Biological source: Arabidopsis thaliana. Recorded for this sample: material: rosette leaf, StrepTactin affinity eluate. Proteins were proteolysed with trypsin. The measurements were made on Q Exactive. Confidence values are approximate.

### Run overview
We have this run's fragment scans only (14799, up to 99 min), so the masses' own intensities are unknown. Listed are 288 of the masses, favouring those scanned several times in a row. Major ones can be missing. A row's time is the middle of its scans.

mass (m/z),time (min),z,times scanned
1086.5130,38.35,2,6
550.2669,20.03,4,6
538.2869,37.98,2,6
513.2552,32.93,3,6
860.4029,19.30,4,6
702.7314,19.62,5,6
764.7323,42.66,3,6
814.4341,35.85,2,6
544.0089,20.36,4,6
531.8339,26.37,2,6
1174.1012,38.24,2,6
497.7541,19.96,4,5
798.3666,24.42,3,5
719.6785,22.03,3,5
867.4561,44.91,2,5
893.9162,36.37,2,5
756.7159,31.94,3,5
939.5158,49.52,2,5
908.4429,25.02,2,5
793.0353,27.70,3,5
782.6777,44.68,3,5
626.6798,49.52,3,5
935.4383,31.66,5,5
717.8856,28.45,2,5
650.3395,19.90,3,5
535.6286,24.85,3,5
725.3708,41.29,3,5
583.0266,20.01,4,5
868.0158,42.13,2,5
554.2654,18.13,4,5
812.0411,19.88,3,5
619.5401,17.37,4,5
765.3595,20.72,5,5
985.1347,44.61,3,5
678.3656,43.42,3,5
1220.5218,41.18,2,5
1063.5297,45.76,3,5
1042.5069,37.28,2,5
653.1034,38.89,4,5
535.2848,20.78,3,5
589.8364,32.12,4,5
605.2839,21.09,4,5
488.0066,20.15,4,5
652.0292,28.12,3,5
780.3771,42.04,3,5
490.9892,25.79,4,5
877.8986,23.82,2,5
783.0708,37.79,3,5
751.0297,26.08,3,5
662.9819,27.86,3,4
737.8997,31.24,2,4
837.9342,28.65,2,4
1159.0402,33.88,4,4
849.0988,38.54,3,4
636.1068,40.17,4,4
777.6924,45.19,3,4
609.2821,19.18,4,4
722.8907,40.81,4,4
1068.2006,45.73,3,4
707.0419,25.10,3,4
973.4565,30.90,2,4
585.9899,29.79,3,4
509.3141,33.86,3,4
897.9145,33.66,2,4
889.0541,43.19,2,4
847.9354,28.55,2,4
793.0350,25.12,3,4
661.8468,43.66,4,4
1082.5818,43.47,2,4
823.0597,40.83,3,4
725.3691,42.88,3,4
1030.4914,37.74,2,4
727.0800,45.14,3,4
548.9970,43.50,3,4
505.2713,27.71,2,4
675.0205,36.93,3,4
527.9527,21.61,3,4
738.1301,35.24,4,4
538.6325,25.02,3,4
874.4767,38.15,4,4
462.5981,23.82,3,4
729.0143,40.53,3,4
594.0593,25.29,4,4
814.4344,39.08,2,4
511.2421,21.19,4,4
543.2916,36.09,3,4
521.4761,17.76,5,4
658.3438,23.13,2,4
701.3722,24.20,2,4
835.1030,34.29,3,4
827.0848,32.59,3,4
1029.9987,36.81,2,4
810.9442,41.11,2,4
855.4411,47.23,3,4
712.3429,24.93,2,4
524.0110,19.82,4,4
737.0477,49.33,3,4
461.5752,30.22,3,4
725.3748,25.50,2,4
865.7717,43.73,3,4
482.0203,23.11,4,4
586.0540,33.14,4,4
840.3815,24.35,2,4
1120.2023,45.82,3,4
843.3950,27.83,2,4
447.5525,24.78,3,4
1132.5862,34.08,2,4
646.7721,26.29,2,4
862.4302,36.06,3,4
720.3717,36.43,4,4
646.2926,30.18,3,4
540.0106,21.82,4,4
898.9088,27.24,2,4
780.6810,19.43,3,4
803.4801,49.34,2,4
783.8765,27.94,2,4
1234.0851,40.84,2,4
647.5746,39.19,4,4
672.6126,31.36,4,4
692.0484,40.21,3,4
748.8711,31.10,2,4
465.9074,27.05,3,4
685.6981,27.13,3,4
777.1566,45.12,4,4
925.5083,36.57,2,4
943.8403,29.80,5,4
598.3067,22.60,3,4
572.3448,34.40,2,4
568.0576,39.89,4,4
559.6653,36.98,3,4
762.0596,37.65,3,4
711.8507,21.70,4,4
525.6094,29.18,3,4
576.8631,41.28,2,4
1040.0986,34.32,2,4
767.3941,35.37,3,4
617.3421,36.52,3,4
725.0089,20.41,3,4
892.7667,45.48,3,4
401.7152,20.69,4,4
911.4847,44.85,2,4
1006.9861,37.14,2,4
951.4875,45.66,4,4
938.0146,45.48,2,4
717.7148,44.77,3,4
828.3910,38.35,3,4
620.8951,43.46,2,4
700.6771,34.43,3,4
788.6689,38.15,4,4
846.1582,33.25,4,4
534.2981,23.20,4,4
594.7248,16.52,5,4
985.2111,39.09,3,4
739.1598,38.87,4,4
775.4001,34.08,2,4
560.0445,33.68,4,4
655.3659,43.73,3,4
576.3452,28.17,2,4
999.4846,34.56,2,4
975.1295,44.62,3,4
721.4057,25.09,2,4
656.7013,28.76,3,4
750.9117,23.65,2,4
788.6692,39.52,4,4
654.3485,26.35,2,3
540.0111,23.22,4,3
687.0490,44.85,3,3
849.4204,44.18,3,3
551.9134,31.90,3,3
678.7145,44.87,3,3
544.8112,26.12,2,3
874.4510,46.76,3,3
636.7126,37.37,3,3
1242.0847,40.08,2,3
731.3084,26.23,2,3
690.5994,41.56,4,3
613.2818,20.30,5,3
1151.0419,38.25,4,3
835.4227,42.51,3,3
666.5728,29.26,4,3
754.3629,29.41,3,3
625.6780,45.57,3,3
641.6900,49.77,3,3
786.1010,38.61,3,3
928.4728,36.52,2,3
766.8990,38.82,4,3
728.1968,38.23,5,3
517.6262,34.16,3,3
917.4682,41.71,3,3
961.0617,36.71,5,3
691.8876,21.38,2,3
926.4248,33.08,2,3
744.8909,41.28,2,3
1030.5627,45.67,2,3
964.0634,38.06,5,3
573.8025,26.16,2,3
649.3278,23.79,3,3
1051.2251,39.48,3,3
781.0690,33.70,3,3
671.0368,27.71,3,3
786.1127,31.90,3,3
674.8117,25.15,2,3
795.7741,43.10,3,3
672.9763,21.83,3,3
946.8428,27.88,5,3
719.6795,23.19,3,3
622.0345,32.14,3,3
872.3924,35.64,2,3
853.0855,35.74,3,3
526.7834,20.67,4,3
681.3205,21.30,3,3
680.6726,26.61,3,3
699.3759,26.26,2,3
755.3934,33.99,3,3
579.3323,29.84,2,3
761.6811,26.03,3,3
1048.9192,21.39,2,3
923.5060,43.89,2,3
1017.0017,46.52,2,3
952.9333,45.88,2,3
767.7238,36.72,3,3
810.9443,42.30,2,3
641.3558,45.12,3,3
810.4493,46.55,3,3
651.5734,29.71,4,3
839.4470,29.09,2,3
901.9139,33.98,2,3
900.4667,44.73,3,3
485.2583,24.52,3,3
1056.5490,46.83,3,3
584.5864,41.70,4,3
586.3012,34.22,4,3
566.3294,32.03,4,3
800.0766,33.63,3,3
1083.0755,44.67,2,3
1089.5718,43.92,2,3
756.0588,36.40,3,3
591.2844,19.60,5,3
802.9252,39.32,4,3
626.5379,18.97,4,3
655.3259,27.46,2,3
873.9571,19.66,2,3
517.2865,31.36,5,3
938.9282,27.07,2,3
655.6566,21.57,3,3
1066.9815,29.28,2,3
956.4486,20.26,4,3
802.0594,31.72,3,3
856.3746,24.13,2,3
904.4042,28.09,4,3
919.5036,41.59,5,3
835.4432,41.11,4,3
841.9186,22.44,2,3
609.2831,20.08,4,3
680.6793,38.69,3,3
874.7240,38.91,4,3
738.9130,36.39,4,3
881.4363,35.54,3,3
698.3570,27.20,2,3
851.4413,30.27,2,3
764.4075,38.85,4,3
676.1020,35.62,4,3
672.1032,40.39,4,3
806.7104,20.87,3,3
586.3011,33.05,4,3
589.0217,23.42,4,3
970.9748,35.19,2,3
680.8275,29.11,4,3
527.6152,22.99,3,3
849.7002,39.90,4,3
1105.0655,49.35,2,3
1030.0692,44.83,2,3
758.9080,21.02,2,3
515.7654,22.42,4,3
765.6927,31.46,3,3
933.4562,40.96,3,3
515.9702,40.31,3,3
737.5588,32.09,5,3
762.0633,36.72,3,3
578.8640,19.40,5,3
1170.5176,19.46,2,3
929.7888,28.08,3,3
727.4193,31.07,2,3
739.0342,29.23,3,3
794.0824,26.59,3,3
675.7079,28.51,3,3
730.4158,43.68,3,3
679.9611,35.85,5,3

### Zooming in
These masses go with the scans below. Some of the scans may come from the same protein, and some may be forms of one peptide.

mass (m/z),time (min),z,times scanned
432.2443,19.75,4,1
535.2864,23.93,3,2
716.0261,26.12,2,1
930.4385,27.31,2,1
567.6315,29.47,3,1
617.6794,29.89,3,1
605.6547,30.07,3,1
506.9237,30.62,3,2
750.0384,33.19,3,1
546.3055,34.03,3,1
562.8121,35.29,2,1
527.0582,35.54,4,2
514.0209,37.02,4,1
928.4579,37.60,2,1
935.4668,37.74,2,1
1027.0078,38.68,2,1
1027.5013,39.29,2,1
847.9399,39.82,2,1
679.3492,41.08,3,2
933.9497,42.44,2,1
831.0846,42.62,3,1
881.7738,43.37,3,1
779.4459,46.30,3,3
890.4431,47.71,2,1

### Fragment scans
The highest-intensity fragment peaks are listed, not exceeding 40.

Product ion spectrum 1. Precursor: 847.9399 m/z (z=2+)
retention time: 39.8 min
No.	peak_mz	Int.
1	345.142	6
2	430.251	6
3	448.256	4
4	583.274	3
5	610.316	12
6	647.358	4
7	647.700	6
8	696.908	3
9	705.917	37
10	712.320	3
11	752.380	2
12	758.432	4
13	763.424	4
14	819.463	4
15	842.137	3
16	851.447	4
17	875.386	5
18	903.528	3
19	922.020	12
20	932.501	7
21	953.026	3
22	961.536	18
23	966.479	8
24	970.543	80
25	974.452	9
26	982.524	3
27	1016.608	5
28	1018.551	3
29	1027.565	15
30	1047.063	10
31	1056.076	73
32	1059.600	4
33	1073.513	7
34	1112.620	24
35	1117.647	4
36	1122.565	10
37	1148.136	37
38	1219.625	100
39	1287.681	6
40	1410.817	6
First choice: AGFSLPGVDVDEYVVK (probable)
Peak assignments:
mz,ion
1219.625,y11
610.316,y11^2
1122.565,y10
966.479,y8
851.447,y7
583.274,internal PGVDVD
752.380,y6

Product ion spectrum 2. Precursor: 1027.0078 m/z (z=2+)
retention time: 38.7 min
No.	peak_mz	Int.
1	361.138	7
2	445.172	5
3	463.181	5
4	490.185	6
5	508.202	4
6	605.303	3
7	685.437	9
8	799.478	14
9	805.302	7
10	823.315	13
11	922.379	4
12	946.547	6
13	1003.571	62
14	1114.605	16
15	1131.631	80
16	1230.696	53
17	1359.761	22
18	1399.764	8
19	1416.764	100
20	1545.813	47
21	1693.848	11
First choice: SGDTFEGEVQGFNGGGLLIR (confident)
Peak assignments:
mz,ion
1416.764,y14
1131.631,y11
1003.571,y10
1230.696,y12
1545.813,y15
1359.761,y13
1114.605,y11-17
799.478,y8
823.315,b8
685.437,y7
361.138,b4
805.302,b8-18
946.547,y9
463.181,internal FEGE
508.202,b5
922.379,b9

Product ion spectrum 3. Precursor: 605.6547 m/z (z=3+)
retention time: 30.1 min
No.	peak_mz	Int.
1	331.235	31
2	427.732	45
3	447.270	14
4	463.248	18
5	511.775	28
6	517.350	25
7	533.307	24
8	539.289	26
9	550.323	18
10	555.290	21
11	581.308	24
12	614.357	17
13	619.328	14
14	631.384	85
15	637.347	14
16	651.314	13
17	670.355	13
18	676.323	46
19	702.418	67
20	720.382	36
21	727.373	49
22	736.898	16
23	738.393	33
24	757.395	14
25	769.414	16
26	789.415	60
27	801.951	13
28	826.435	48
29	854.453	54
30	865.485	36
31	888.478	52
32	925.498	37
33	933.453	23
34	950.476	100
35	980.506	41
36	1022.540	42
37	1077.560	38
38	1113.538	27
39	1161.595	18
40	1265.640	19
First choice: WILHSTPDYANSVIAK (confident)
Peak assignments:
mz,ion
950.476,b8
631.384,y6
702.418,y7
980.506,y9
1077.560,y10
865.485,y8
720.382,b6-18
738.393,b6
331.235,y3
1113.538,b9
539.289,y10^2
1265.640,y12
614.357,y6-17
637.347,b5

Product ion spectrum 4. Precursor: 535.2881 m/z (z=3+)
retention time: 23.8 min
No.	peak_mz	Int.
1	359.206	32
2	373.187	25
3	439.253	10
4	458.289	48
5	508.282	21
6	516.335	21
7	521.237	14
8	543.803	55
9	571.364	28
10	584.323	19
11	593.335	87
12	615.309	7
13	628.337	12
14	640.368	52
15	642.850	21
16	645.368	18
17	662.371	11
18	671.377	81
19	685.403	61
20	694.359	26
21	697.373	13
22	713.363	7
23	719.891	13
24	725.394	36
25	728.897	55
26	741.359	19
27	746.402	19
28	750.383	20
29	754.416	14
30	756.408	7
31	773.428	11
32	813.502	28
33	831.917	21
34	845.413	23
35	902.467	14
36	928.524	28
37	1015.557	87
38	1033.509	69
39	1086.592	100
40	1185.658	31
First choice: FDGVVASDKNIVSPR (confident)
Peak assignments:
mz,ion
1086.592,y10
1015.557,y9
593.335,y11^2
671.377,y13^2
1033.509,b10
685.403,y6
543.803,y10^2
728.897,y14^2
359.206,y3
1185.658,y11
571.364,y5
813.502,y7
928.524,y8
508.282,y9^2
584.323,y11-18^2
719.891,y14-18^2
662.371,y13-18^2

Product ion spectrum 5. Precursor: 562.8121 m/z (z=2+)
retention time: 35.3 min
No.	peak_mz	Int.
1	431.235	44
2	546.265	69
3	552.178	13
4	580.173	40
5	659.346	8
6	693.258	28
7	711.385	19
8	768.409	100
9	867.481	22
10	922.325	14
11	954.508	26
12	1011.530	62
First choice: LGSVGFFLER (confident)
Peak assignments:
mz,ion
768.409,y6
1011.530,y9
954.508,y8
867.481,y7
711.385,y5

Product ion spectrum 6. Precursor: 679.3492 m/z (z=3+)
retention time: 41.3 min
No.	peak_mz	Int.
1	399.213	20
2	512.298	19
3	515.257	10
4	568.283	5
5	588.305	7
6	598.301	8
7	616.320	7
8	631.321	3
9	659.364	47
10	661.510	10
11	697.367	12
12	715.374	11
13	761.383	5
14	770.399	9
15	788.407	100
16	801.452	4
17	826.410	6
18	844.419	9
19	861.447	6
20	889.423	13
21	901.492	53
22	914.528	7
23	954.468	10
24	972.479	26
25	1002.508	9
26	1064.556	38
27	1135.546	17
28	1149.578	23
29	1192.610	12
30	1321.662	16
First choice: (-17.03)-QKQFTVEQYIEFLSHR (confident)
Peak assignments:
mz,ion
788.407,y6
901.492,y7
659.364,y5
1064.556,y8
972.479,b8
399.213,y3
512.298,y4
1135.546,b9
1321.662,y10
1192.610,y9
697.367,b6-18
715.374,b6
954.468,b8-18
515.257,b4
770.399,y6-18
844.419,b7
598.301,b5-18
588.305,y9-17^2
616.320,b5
826.410,b7-18
761.383,y12^2
568.283,b9^2

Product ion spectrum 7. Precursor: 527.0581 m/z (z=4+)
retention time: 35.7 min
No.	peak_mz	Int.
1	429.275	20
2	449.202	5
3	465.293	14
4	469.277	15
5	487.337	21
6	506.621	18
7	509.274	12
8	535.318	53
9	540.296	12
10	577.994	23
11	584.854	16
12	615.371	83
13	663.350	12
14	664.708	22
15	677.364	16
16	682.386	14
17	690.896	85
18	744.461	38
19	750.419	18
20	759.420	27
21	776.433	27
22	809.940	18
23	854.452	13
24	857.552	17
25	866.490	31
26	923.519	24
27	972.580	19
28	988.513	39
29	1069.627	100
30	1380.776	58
First choice: LFLLTHPDVPDIEKVQLK (confident)
Peak assignments:
mz,ion
1069.627,y9
690.896,y12^2
1380.776,y12
535.318,y9^2
744.461,y6
866.490,y15^2
759.420,y13^2
923.519,b16^2
577.994,y15^3
664.708,y17^3
487.337,b4
429.275,y7^2
972.580,y8
750.419,y13-18^2
506.621,y13^3
809.940,b14^2
857.552,y7
584.854,y10^2
682.386,y12-17^2
540.296,b14^3

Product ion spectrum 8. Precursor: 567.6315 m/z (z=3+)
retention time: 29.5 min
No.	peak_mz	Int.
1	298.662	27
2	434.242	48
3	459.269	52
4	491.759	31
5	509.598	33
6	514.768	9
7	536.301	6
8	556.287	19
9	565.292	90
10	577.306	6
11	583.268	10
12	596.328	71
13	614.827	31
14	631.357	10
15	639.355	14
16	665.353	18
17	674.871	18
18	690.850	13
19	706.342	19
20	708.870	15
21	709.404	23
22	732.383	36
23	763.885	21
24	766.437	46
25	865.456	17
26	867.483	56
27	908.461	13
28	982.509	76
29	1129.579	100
First choice: GVQSTVFDTGIHGLGGR (confident)
Peak assignments:
mz,ion
1129.579,y11
565.292,y11^2
982.509,y10
596.328,y6
867.483,y9
459.269,y5
434.242,y9^2
766.437,y8
491.759,y10^2
614.827,y12^2
763.885,b16^2
556.287,y11-18^2
665.353,y13^2
708.870,y14^2

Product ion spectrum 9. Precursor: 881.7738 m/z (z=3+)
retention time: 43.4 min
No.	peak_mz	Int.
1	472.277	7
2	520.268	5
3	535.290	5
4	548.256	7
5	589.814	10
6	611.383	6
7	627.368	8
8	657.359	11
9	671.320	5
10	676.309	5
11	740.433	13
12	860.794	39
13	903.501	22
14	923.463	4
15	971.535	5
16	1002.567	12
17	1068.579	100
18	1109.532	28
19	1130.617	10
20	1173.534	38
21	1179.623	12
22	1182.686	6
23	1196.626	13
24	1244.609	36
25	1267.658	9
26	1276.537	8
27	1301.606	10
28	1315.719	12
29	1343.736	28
First choice: VFDWQTQC(+57.02)PTLAQPNSLSFLYK (probable)
Peak assignments:
mz,ion
1068.579,y9
1196.626,y10
1179.623,y10-17
657.359,y5
589.814,y10-18^2
1267.658,y11
548.256,b4
971.535,y8
676.309,b5
Apparently also in the isolation window: RDILLEYVQNVKPEFM(+15.99)EMFVK, 3+, precursor 882.12. Ions: b6 740.433, b8 1002.567, b9 1130.617, y9 1173.534, b11 1343.736

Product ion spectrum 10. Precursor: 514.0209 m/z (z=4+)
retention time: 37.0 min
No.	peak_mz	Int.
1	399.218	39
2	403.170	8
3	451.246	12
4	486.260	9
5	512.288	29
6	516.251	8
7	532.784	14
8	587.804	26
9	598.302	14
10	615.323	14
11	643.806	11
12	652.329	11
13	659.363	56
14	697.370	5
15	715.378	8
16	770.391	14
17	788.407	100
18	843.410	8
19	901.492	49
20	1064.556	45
Relative to scan 6, this peptide measures about 17.03 Da heavier. Shared peaks include scan 6's y5, y6, y7 and y8.
First choice: QKQFTVEQYIEFLSHR (probable)
Peak assignments:
mz,ion
788.407,y6
659.363,y5
901.492,y7
1064.556,y8
587.804,y9-18^2
532.784,y8^2
615.323,b5-18
770.391,y6-18
451.246,y7^2
652.329,y10-18^2
715.378,b6-17

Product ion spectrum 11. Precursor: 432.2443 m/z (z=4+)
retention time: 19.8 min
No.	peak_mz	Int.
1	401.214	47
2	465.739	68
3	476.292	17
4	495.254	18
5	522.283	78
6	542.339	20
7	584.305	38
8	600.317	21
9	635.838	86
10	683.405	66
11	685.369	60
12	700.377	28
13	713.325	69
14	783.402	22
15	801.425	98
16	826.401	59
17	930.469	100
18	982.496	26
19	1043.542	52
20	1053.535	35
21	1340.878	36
First choice: IDKVAGVLETNRPDAK (probable)
Peak assignments:
mz,ion
930.469,y8
801.425,y7
635.838,y12^2
522.283,y9^2
465.739,y8^2
683.405,b7
685.369,y13^2
1043.542,y9
401.214,y7^2
700.377,y6
783.402,y7-18
600.317,y11^2

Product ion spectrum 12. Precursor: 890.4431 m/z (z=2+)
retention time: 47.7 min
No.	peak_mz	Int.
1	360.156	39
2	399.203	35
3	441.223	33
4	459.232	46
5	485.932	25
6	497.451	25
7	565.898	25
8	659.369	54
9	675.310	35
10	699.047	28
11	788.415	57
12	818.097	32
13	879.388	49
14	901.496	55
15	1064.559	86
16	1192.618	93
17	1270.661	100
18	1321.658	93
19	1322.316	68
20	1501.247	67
Against scan 6, this peptide measures about 256.15 Da lighter. Recurring here: scan 6's y3, y5, y6, y7, y8, y9 and y10. Shifted by that mass: that scan's b5 to 360.156 (b3 here), b9 to 879.388 (b7 here).
First choice: (-17.03)-QFTVEQYIEFLSHR (confident)
Peak assignments:
mz,ion
1321.658,y10
1192.618,y9
1064.559,y8
788.415,y6
901.496,y7
659.369,y5
879.388,b7
459.232,b4
360.156,b3
399.203,y3
441.223,b4-18

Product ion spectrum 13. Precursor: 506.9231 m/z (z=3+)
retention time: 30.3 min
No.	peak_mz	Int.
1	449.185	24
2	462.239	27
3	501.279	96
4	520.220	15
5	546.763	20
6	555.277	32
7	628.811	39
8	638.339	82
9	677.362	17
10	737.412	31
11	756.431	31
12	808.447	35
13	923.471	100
First choice: YVFWDAVHPTQR (confident)
Peak assignments:
mz,ion
923.471,y8
501.279,y4
638.339,y5
628.811,y10^2
808.447,y7
555.277,y9^2
737.412,y6
462.239,y8^2
449.185,internal FWD
546.763,y9-17^2
520.220,internal FWDA

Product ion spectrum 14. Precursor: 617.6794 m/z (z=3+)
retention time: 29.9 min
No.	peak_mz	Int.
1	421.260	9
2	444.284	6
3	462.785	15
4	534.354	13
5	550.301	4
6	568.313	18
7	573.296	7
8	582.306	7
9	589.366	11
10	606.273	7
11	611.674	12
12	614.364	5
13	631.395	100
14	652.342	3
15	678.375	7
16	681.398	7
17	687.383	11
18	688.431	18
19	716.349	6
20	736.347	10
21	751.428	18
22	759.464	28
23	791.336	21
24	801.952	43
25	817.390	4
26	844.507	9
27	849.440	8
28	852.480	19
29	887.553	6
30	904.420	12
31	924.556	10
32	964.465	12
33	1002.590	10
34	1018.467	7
First choice: FTTKEEIDKAVELTVK (confident)
Peak assignments:
mz,ion
801.952,y14^2
759.464,y7
852.480,y15^2
688.431,y6
751.428,y13^2
611.674,parent-18^3
964.465,b8
687.383,y12^2
589.366,y5
1002.590,y9
736.347,b6
849.440,b7
678.375,y12-18^2
573.296,b10-18^2
582.306,b10^2
887.553,y8
444.284,y8^2

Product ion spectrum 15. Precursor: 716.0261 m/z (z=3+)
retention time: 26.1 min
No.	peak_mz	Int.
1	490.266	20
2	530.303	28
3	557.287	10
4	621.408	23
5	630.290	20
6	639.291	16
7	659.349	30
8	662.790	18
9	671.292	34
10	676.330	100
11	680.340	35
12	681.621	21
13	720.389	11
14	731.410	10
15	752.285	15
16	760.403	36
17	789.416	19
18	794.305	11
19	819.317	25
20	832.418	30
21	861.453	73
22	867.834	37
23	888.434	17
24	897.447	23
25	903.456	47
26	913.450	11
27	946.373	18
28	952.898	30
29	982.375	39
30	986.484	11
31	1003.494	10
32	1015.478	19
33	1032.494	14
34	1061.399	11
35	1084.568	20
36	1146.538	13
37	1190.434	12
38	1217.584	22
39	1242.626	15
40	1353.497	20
First choice: KLDEKIADAEENLGESEVR as its M+1 isotope (probable)
Peak assignments:
mz,ion
676.330,y6
903.456,y8
490.266,y4
789.416,y7
1015.478,y9-17
1242.626,b11
1032.494,y9
557.287,b10^2

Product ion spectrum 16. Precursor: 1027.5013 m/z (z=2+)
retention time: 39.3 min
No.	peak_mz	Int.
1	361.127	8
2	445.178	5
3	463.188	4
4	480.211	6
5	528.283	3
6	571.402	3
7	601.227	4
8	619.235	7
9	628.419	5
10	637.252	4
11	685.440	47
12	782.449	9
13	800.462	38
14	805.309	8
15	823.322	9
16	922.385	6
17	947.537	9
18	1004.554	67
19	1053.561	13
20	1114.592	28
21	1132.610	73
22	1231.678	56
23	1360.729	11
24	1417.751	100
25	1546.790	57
Compared with scan 2, this peptide measures about 0.99 Da heavier. Shared peaks include that scan's b8, b9 and y7. Moved by the same mass: scan 2's y8 to 800.462, y9 to 947.537, y10 to 1004.554, y11 to 1132.610, y12 to 1231.678.
First choice: SGDTFEGEVQGFN(+0.98)GGGLLIR (confident)
Peak assignments:
mz,ion
1417.751,y14
1132.610,y11
1004.554,y10
1546.790,y15
1231.678,y12
685.440,y7
800.462,y8
1360.729,y13
947.537,y9
823.322,b8
805.309,b8-18
619.235,b6-18
922.385,b9
628.419,y6
637.252,b6
463.188,internal FEGE
571.402,y5

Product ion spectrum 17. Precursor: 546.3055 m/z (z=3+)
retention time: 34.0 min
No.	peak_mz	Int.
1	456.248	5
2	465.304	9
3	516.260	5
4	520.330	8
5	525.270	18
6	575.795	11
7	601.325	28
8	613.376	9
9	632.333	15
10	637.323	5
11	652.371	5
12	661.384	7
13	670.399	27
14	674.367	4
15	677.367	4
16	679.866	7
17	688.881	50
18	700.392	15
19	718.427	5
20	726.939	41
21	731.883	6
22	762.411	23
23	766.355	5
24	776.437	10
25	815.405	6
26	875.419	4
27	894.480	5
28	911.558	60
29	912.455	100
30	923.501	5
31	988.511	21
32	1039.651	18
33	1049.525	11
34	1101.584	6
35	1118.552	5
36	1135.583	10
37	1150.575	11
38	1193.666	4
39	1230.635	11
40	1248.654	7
Relative to scan 7, this peptide measures about 468.31 Da lighter. Shifted by that mass, divided by the ion's charge: that scan's y9 to 601.325 (y5 here), y12 to 912.455 (y8 here), y13^2 to 525.270 (y9^2 here), y15^2 to 632.333 (y11^2 here).
First choice: LFLLTHPDVPDIEK (confident)
Peak assignments:
mz,ion
912.455,y8
688.881,y12^2
601.325,y5
762.411,y13^2
525.270,y9^2
632.333,y11^2
700.392,y6
1150.575,y10
1049.525,y9
1230.635,b11-18
575.795,y10^2
1248.654,b11
679.866,y12-18^2
815.405,y7
516.260,y9-18^2
637.323,internal PDVPDI

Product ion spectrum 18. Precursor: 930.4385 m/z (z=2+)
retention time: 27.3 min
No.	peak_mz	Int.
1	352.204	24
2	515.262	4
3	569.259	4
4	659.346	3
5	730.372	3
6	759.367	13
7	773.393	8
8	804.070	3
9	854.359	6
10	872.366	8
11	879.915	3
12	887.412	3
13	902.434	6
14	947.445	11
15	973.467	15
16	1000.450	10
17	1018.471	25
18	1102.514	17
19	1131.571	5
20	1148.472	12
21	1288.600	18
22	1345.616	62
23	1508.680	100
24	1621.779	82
First choice: THLYGWEAENAVENAR (confident)
Peak assignments:
mz,ion
1508.680,y13
1621.779,y14
1345.616,y12
1288.600,y11
1102.514,y10
973.467,y9
773.393,y7
902.434,y8
515.262,b4
879.915,y15^2
887.412,b7
659.346,y6

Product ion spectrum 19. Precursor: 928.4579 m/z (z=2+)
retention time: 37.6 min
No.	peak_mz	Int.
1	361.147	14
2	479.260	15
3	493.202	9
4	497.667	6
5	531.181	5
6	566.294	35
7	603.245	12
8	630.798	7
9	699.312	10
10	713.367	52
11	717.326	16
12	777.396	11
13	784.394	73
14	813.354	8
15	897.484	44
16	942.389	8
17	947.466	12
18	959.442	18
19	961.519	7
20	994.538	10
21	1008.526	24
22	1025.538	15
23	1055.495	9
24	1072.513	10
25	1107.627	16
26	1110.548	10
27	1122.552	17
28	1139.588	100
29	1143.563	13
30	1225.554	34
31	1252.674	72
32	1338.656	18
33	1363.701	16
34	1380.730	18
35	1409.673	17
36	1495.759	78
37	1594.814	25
First choice: TC(+57.02)VDQLNQIAFSFNAK (confident)
Peak assignments:
mz,ion
1139.588,y10
1495.759,y13
784.394,y7
1252.674,y11
713.367,y6
897.484,y8
566.294,y5
1594.814,y14
1008.526,y9-17
1380.730,y12
959.442,b8
1122.552,y10-17
717.326,b6
1363.701,y12-17
479.260,y4
1025.538,y9
361.147,b3
1143.563,b10
1072.513,b9
699.312,b6-18
1055.495,b9-17
942.389,b8-17
813.354,b7-18

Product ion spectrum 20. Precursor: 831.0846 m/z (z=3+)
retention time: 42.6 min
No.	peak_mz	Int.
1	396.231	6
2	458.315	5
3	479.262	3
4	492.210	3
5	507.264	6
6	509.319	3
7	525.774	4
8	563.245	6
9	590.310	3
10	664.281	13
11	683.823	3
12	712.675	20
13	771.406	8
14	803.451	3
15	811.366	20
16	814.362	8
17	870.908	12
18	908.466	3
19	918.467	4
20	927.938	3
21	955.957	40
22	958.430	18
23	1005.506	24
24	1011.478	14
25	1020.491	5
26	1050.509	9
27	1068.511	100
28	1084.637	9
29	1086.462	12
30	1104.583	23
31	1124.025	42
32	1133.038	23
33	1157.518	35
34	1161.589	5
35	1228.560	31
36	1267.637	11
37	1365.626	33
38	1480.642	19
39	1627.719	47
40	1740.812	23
First choice: IIEPQGLIFDHAAQFFTADDSR (confident)
Peak assignments:
mz,ion
1068.511,y19^2
1627.719,y14
1124.025,y20-18^2
955.957,y17^2
1157.518,y10
1365.626,y12
1228.560,y11
1740.812,y15
1133.038,y20^2
712.675,y19^3
811.366,y7
1480.642,y13
958.430,y8
1011.478,y18-17^2
664.281,y6
870.908,y15^2
814.362,y14^2
563.245,y5
492.210,y4

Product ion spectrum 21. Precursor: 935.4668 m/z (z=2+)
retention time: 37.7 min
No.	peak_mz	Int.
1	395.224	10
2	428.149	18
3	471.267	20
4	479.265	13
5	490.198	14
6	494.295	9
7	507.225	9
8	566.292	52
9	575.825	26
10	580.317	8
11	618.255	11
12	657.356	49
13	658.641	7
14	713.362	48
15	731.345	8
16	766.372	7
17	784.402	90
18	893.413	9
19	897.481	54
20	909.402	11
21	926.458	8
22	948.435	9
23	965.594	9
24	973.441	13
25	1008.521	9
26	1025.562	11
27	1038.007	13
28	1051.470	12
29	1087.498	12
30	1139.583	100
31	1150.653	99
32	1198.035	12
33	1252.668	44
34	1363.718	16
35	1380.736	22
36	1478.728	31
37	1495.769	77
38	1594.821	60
Compared with scan 19, the neutral mass is about 14.02 Da heavier. The peaks in common include that scan's y6, y7, y8, y10, y11, y12, y13 and y14. Shifted by that mass: that scan's b6 to 731.345, b8 to 973.441.
First choice: TC(+71.04)VDQLNQIAFSFNAK (likely)
Peak assignments:
mz,ion
1139.583,y10
784.402,y7
1495.769,y13
1594.821,y14
897.481,y8
566.292,y5
713.362,y6
1252.668,y11
1478.728,y13-17
1380.736,y12
490.198,b4
973.441,b8
479.265,y4
618.255,b5
1008.521,y9-17
731.345,b6
926.458,parent-18^2

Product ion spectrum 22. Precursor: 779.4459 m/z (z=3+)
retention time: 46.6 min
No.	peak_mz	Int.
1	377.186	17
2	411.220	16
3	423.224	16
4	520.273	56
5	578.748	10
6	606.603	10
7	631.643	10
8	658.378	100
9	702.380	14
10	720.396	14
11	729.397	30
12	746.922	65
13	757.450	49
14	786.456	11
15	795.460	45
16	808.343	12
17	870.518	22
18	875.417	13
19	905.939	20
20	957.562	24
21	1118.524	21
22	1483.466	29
First choice: FTQVTGLPPPLDLSLVPELATK (probable)
Peak assignments:
mz,ion
658.378,y6
746.922,y14^2
520.273,internal PPPLD
757.450,y7
795.460,y15^2
729.397,b7-18
957.562,y9
870.518,y8
377.186,b3
423.224,internal PPLD
786.456,y15-18^2

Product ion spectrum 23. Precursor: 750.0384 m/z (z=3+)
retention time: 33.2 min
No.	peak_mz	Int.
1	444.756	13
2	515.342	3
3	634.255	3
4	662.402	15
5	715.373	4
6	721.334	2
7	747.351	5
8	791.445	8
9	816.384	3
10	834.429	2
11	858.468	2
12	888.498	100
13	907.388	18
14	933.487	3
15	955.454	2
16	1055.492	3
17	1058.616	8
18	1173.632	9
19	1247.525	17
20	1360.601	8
First choice: SSVKTEDC(+57.02)PADGLPEFALVGR (probable)
Peak assignments:
mz,ion
888.498,y8
907.388,b8
1247.525,b12
662.402,y6
444.756,y8^2
1173.632,y11
1360.601,b13
791.445,y7
747.351,b7

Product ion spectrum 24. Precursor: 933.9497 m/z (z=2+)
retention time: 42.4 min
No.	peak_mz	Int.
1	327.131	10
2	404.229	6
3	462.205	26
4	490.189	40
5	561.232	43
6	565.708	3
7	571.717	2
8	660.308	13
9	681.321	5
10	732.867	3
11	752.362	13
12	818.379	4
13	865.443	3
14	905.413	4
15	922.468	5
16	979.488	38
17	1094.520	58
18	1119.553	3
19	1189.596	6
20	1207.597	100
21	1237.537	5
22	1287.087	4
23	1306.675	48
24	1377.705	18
First choice: (-17.03)-QTGGYAVIDGGLATEFER (confident)
Peak assignments:
mz,ion
1207.597,y11
1094.520,y10
1306.675,y12
561.232,b6
490.189,b5
979.488,y9
1377.705,y13
660.308,b7
752.362,y6
327.131,b4
1189.596,y11-18
681.321,y5
922.468,y8
865.443,y7

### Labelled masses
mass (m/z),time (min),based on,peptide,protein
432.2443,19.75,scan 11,IDKVAGVLETNRPDAK,RPN7
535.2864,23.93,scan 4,FDGVVASDKNIVSPR,FAD/NAD(P)-binding oxidoreductase family protein (A0A5S9WQ23)
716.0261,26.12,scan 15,KLDEKIADAEENLGESEVR as its M+1 isotope,RPN7
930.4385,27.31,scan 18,THLYGWEAENAVENAR,NIFS1
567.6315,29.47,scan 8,GVQSTVFDTGIHGLGGR,AT3g04650/F7O18_13 (Q9SR09)
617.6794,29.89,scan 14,FTTKEEIDKAVELTVK,NIFS1
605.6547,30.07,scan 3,WILHSTPDYANSVIAK,FAD/NAD(P)-binding oxidoreductase family protein (A0A5S9WQ23)
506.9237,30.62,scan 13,YVFWDAVHPTQR,At5g45950
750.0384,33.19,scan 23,SSVKTEDC(+57.02)PADGLPEFALVGR,hypothetical protein (A0A654G0L5)
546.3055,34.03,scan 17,LFLLTHPDVPDIEK,RPN7
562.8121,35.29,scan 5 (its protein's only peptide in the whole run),LGSVGFFLER,GWD3 (rests on one peptide)
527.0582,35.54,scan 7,LFLLTHPDVPDIEKVQLK,RPN7
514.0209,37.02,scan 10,QKQFTVEQYIEFLSHR,At5g45950
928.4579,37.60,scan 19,TC(+57.02)VDQLNQIAFSFNAK,At5g45950
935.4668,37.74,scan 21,TC(+71.04)VDQLNQIAFSFNAK (uncertain),"At5g45950, if the peptide is right"
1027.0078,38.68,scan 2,SGDTFEGEVQGFNGGGLLIR,hypothetical protein (A0A7G2ES73)
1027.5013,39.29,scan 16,SGDTFEGEVQGFN(+0.98)GGGLLIR,hypothetical protein (A0A7G2ES73)
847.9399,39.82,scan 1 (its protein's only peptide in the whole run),AGFSLPGVDVDEYVVK,At1g22800 (rests on one peptide)
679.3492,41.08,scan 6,(-17.03)-QKQFTVEQYIEFLSHR,At5g45950
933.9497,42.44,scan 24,(-17.03)-QTGGYAVIDGGLATEFER,HMT-2
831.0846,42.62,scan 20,IIEPQGLIFDHAAQFFTADDSR,AT3g04650/F7O18_13 (Q9SR09)
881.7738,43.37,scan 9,VFDWQTQC(+57.02)PTLAQPNSLSFLYK,F20D10.340
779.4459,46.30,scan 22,FTQVTGLPPPLDLSLVPELATK,FAD/NAD(P)-binding oxidoreductase family protein (A0A5S9WQ23)
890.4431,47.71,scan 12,(-17.03)-QFTVEQYIEFLSHR,At5g45950

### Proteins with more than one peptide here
- Scans 3, 4 and 22: 3 peptides of FAD/NAD(P)-binding oxidoreductase family protein (C24_LOCUS4625, A0A5S9WQ23). These scans cover residues 322-358 and 413-428 of its 524 residues.
- Scans 6, 10, 12, 13 and 19: 4 peptides of GDSL esterase/lipase At5g45950 (At5g45950, Q9FJ41). These scans cover residues 191-206, 244-259 and 327-338 of its 357 residues. Scan 21 may belong here too.
- Scans 7, 11, 15 and 17: 4 peptides of 26S proteasome non-ATPase regulatory subunit 6 homolog (RPN7, Q93Y35). These scans cover residues 19-36, 81-99 and 345-360 of its 387 residues.
- Scans 8 and 20: 2 peptides of AT3g04650/F7O18_13 (At3g04650, Q9SR09). These scans cover residues 115-131 and 136-157 of its 486 residues.
- Scans 14 and 18: 2 peptides of Cysteine desulfurase, mitochondrial (NIFS1, O49543). These scans cover residues 88-103 and 409-424 of its 453 residues.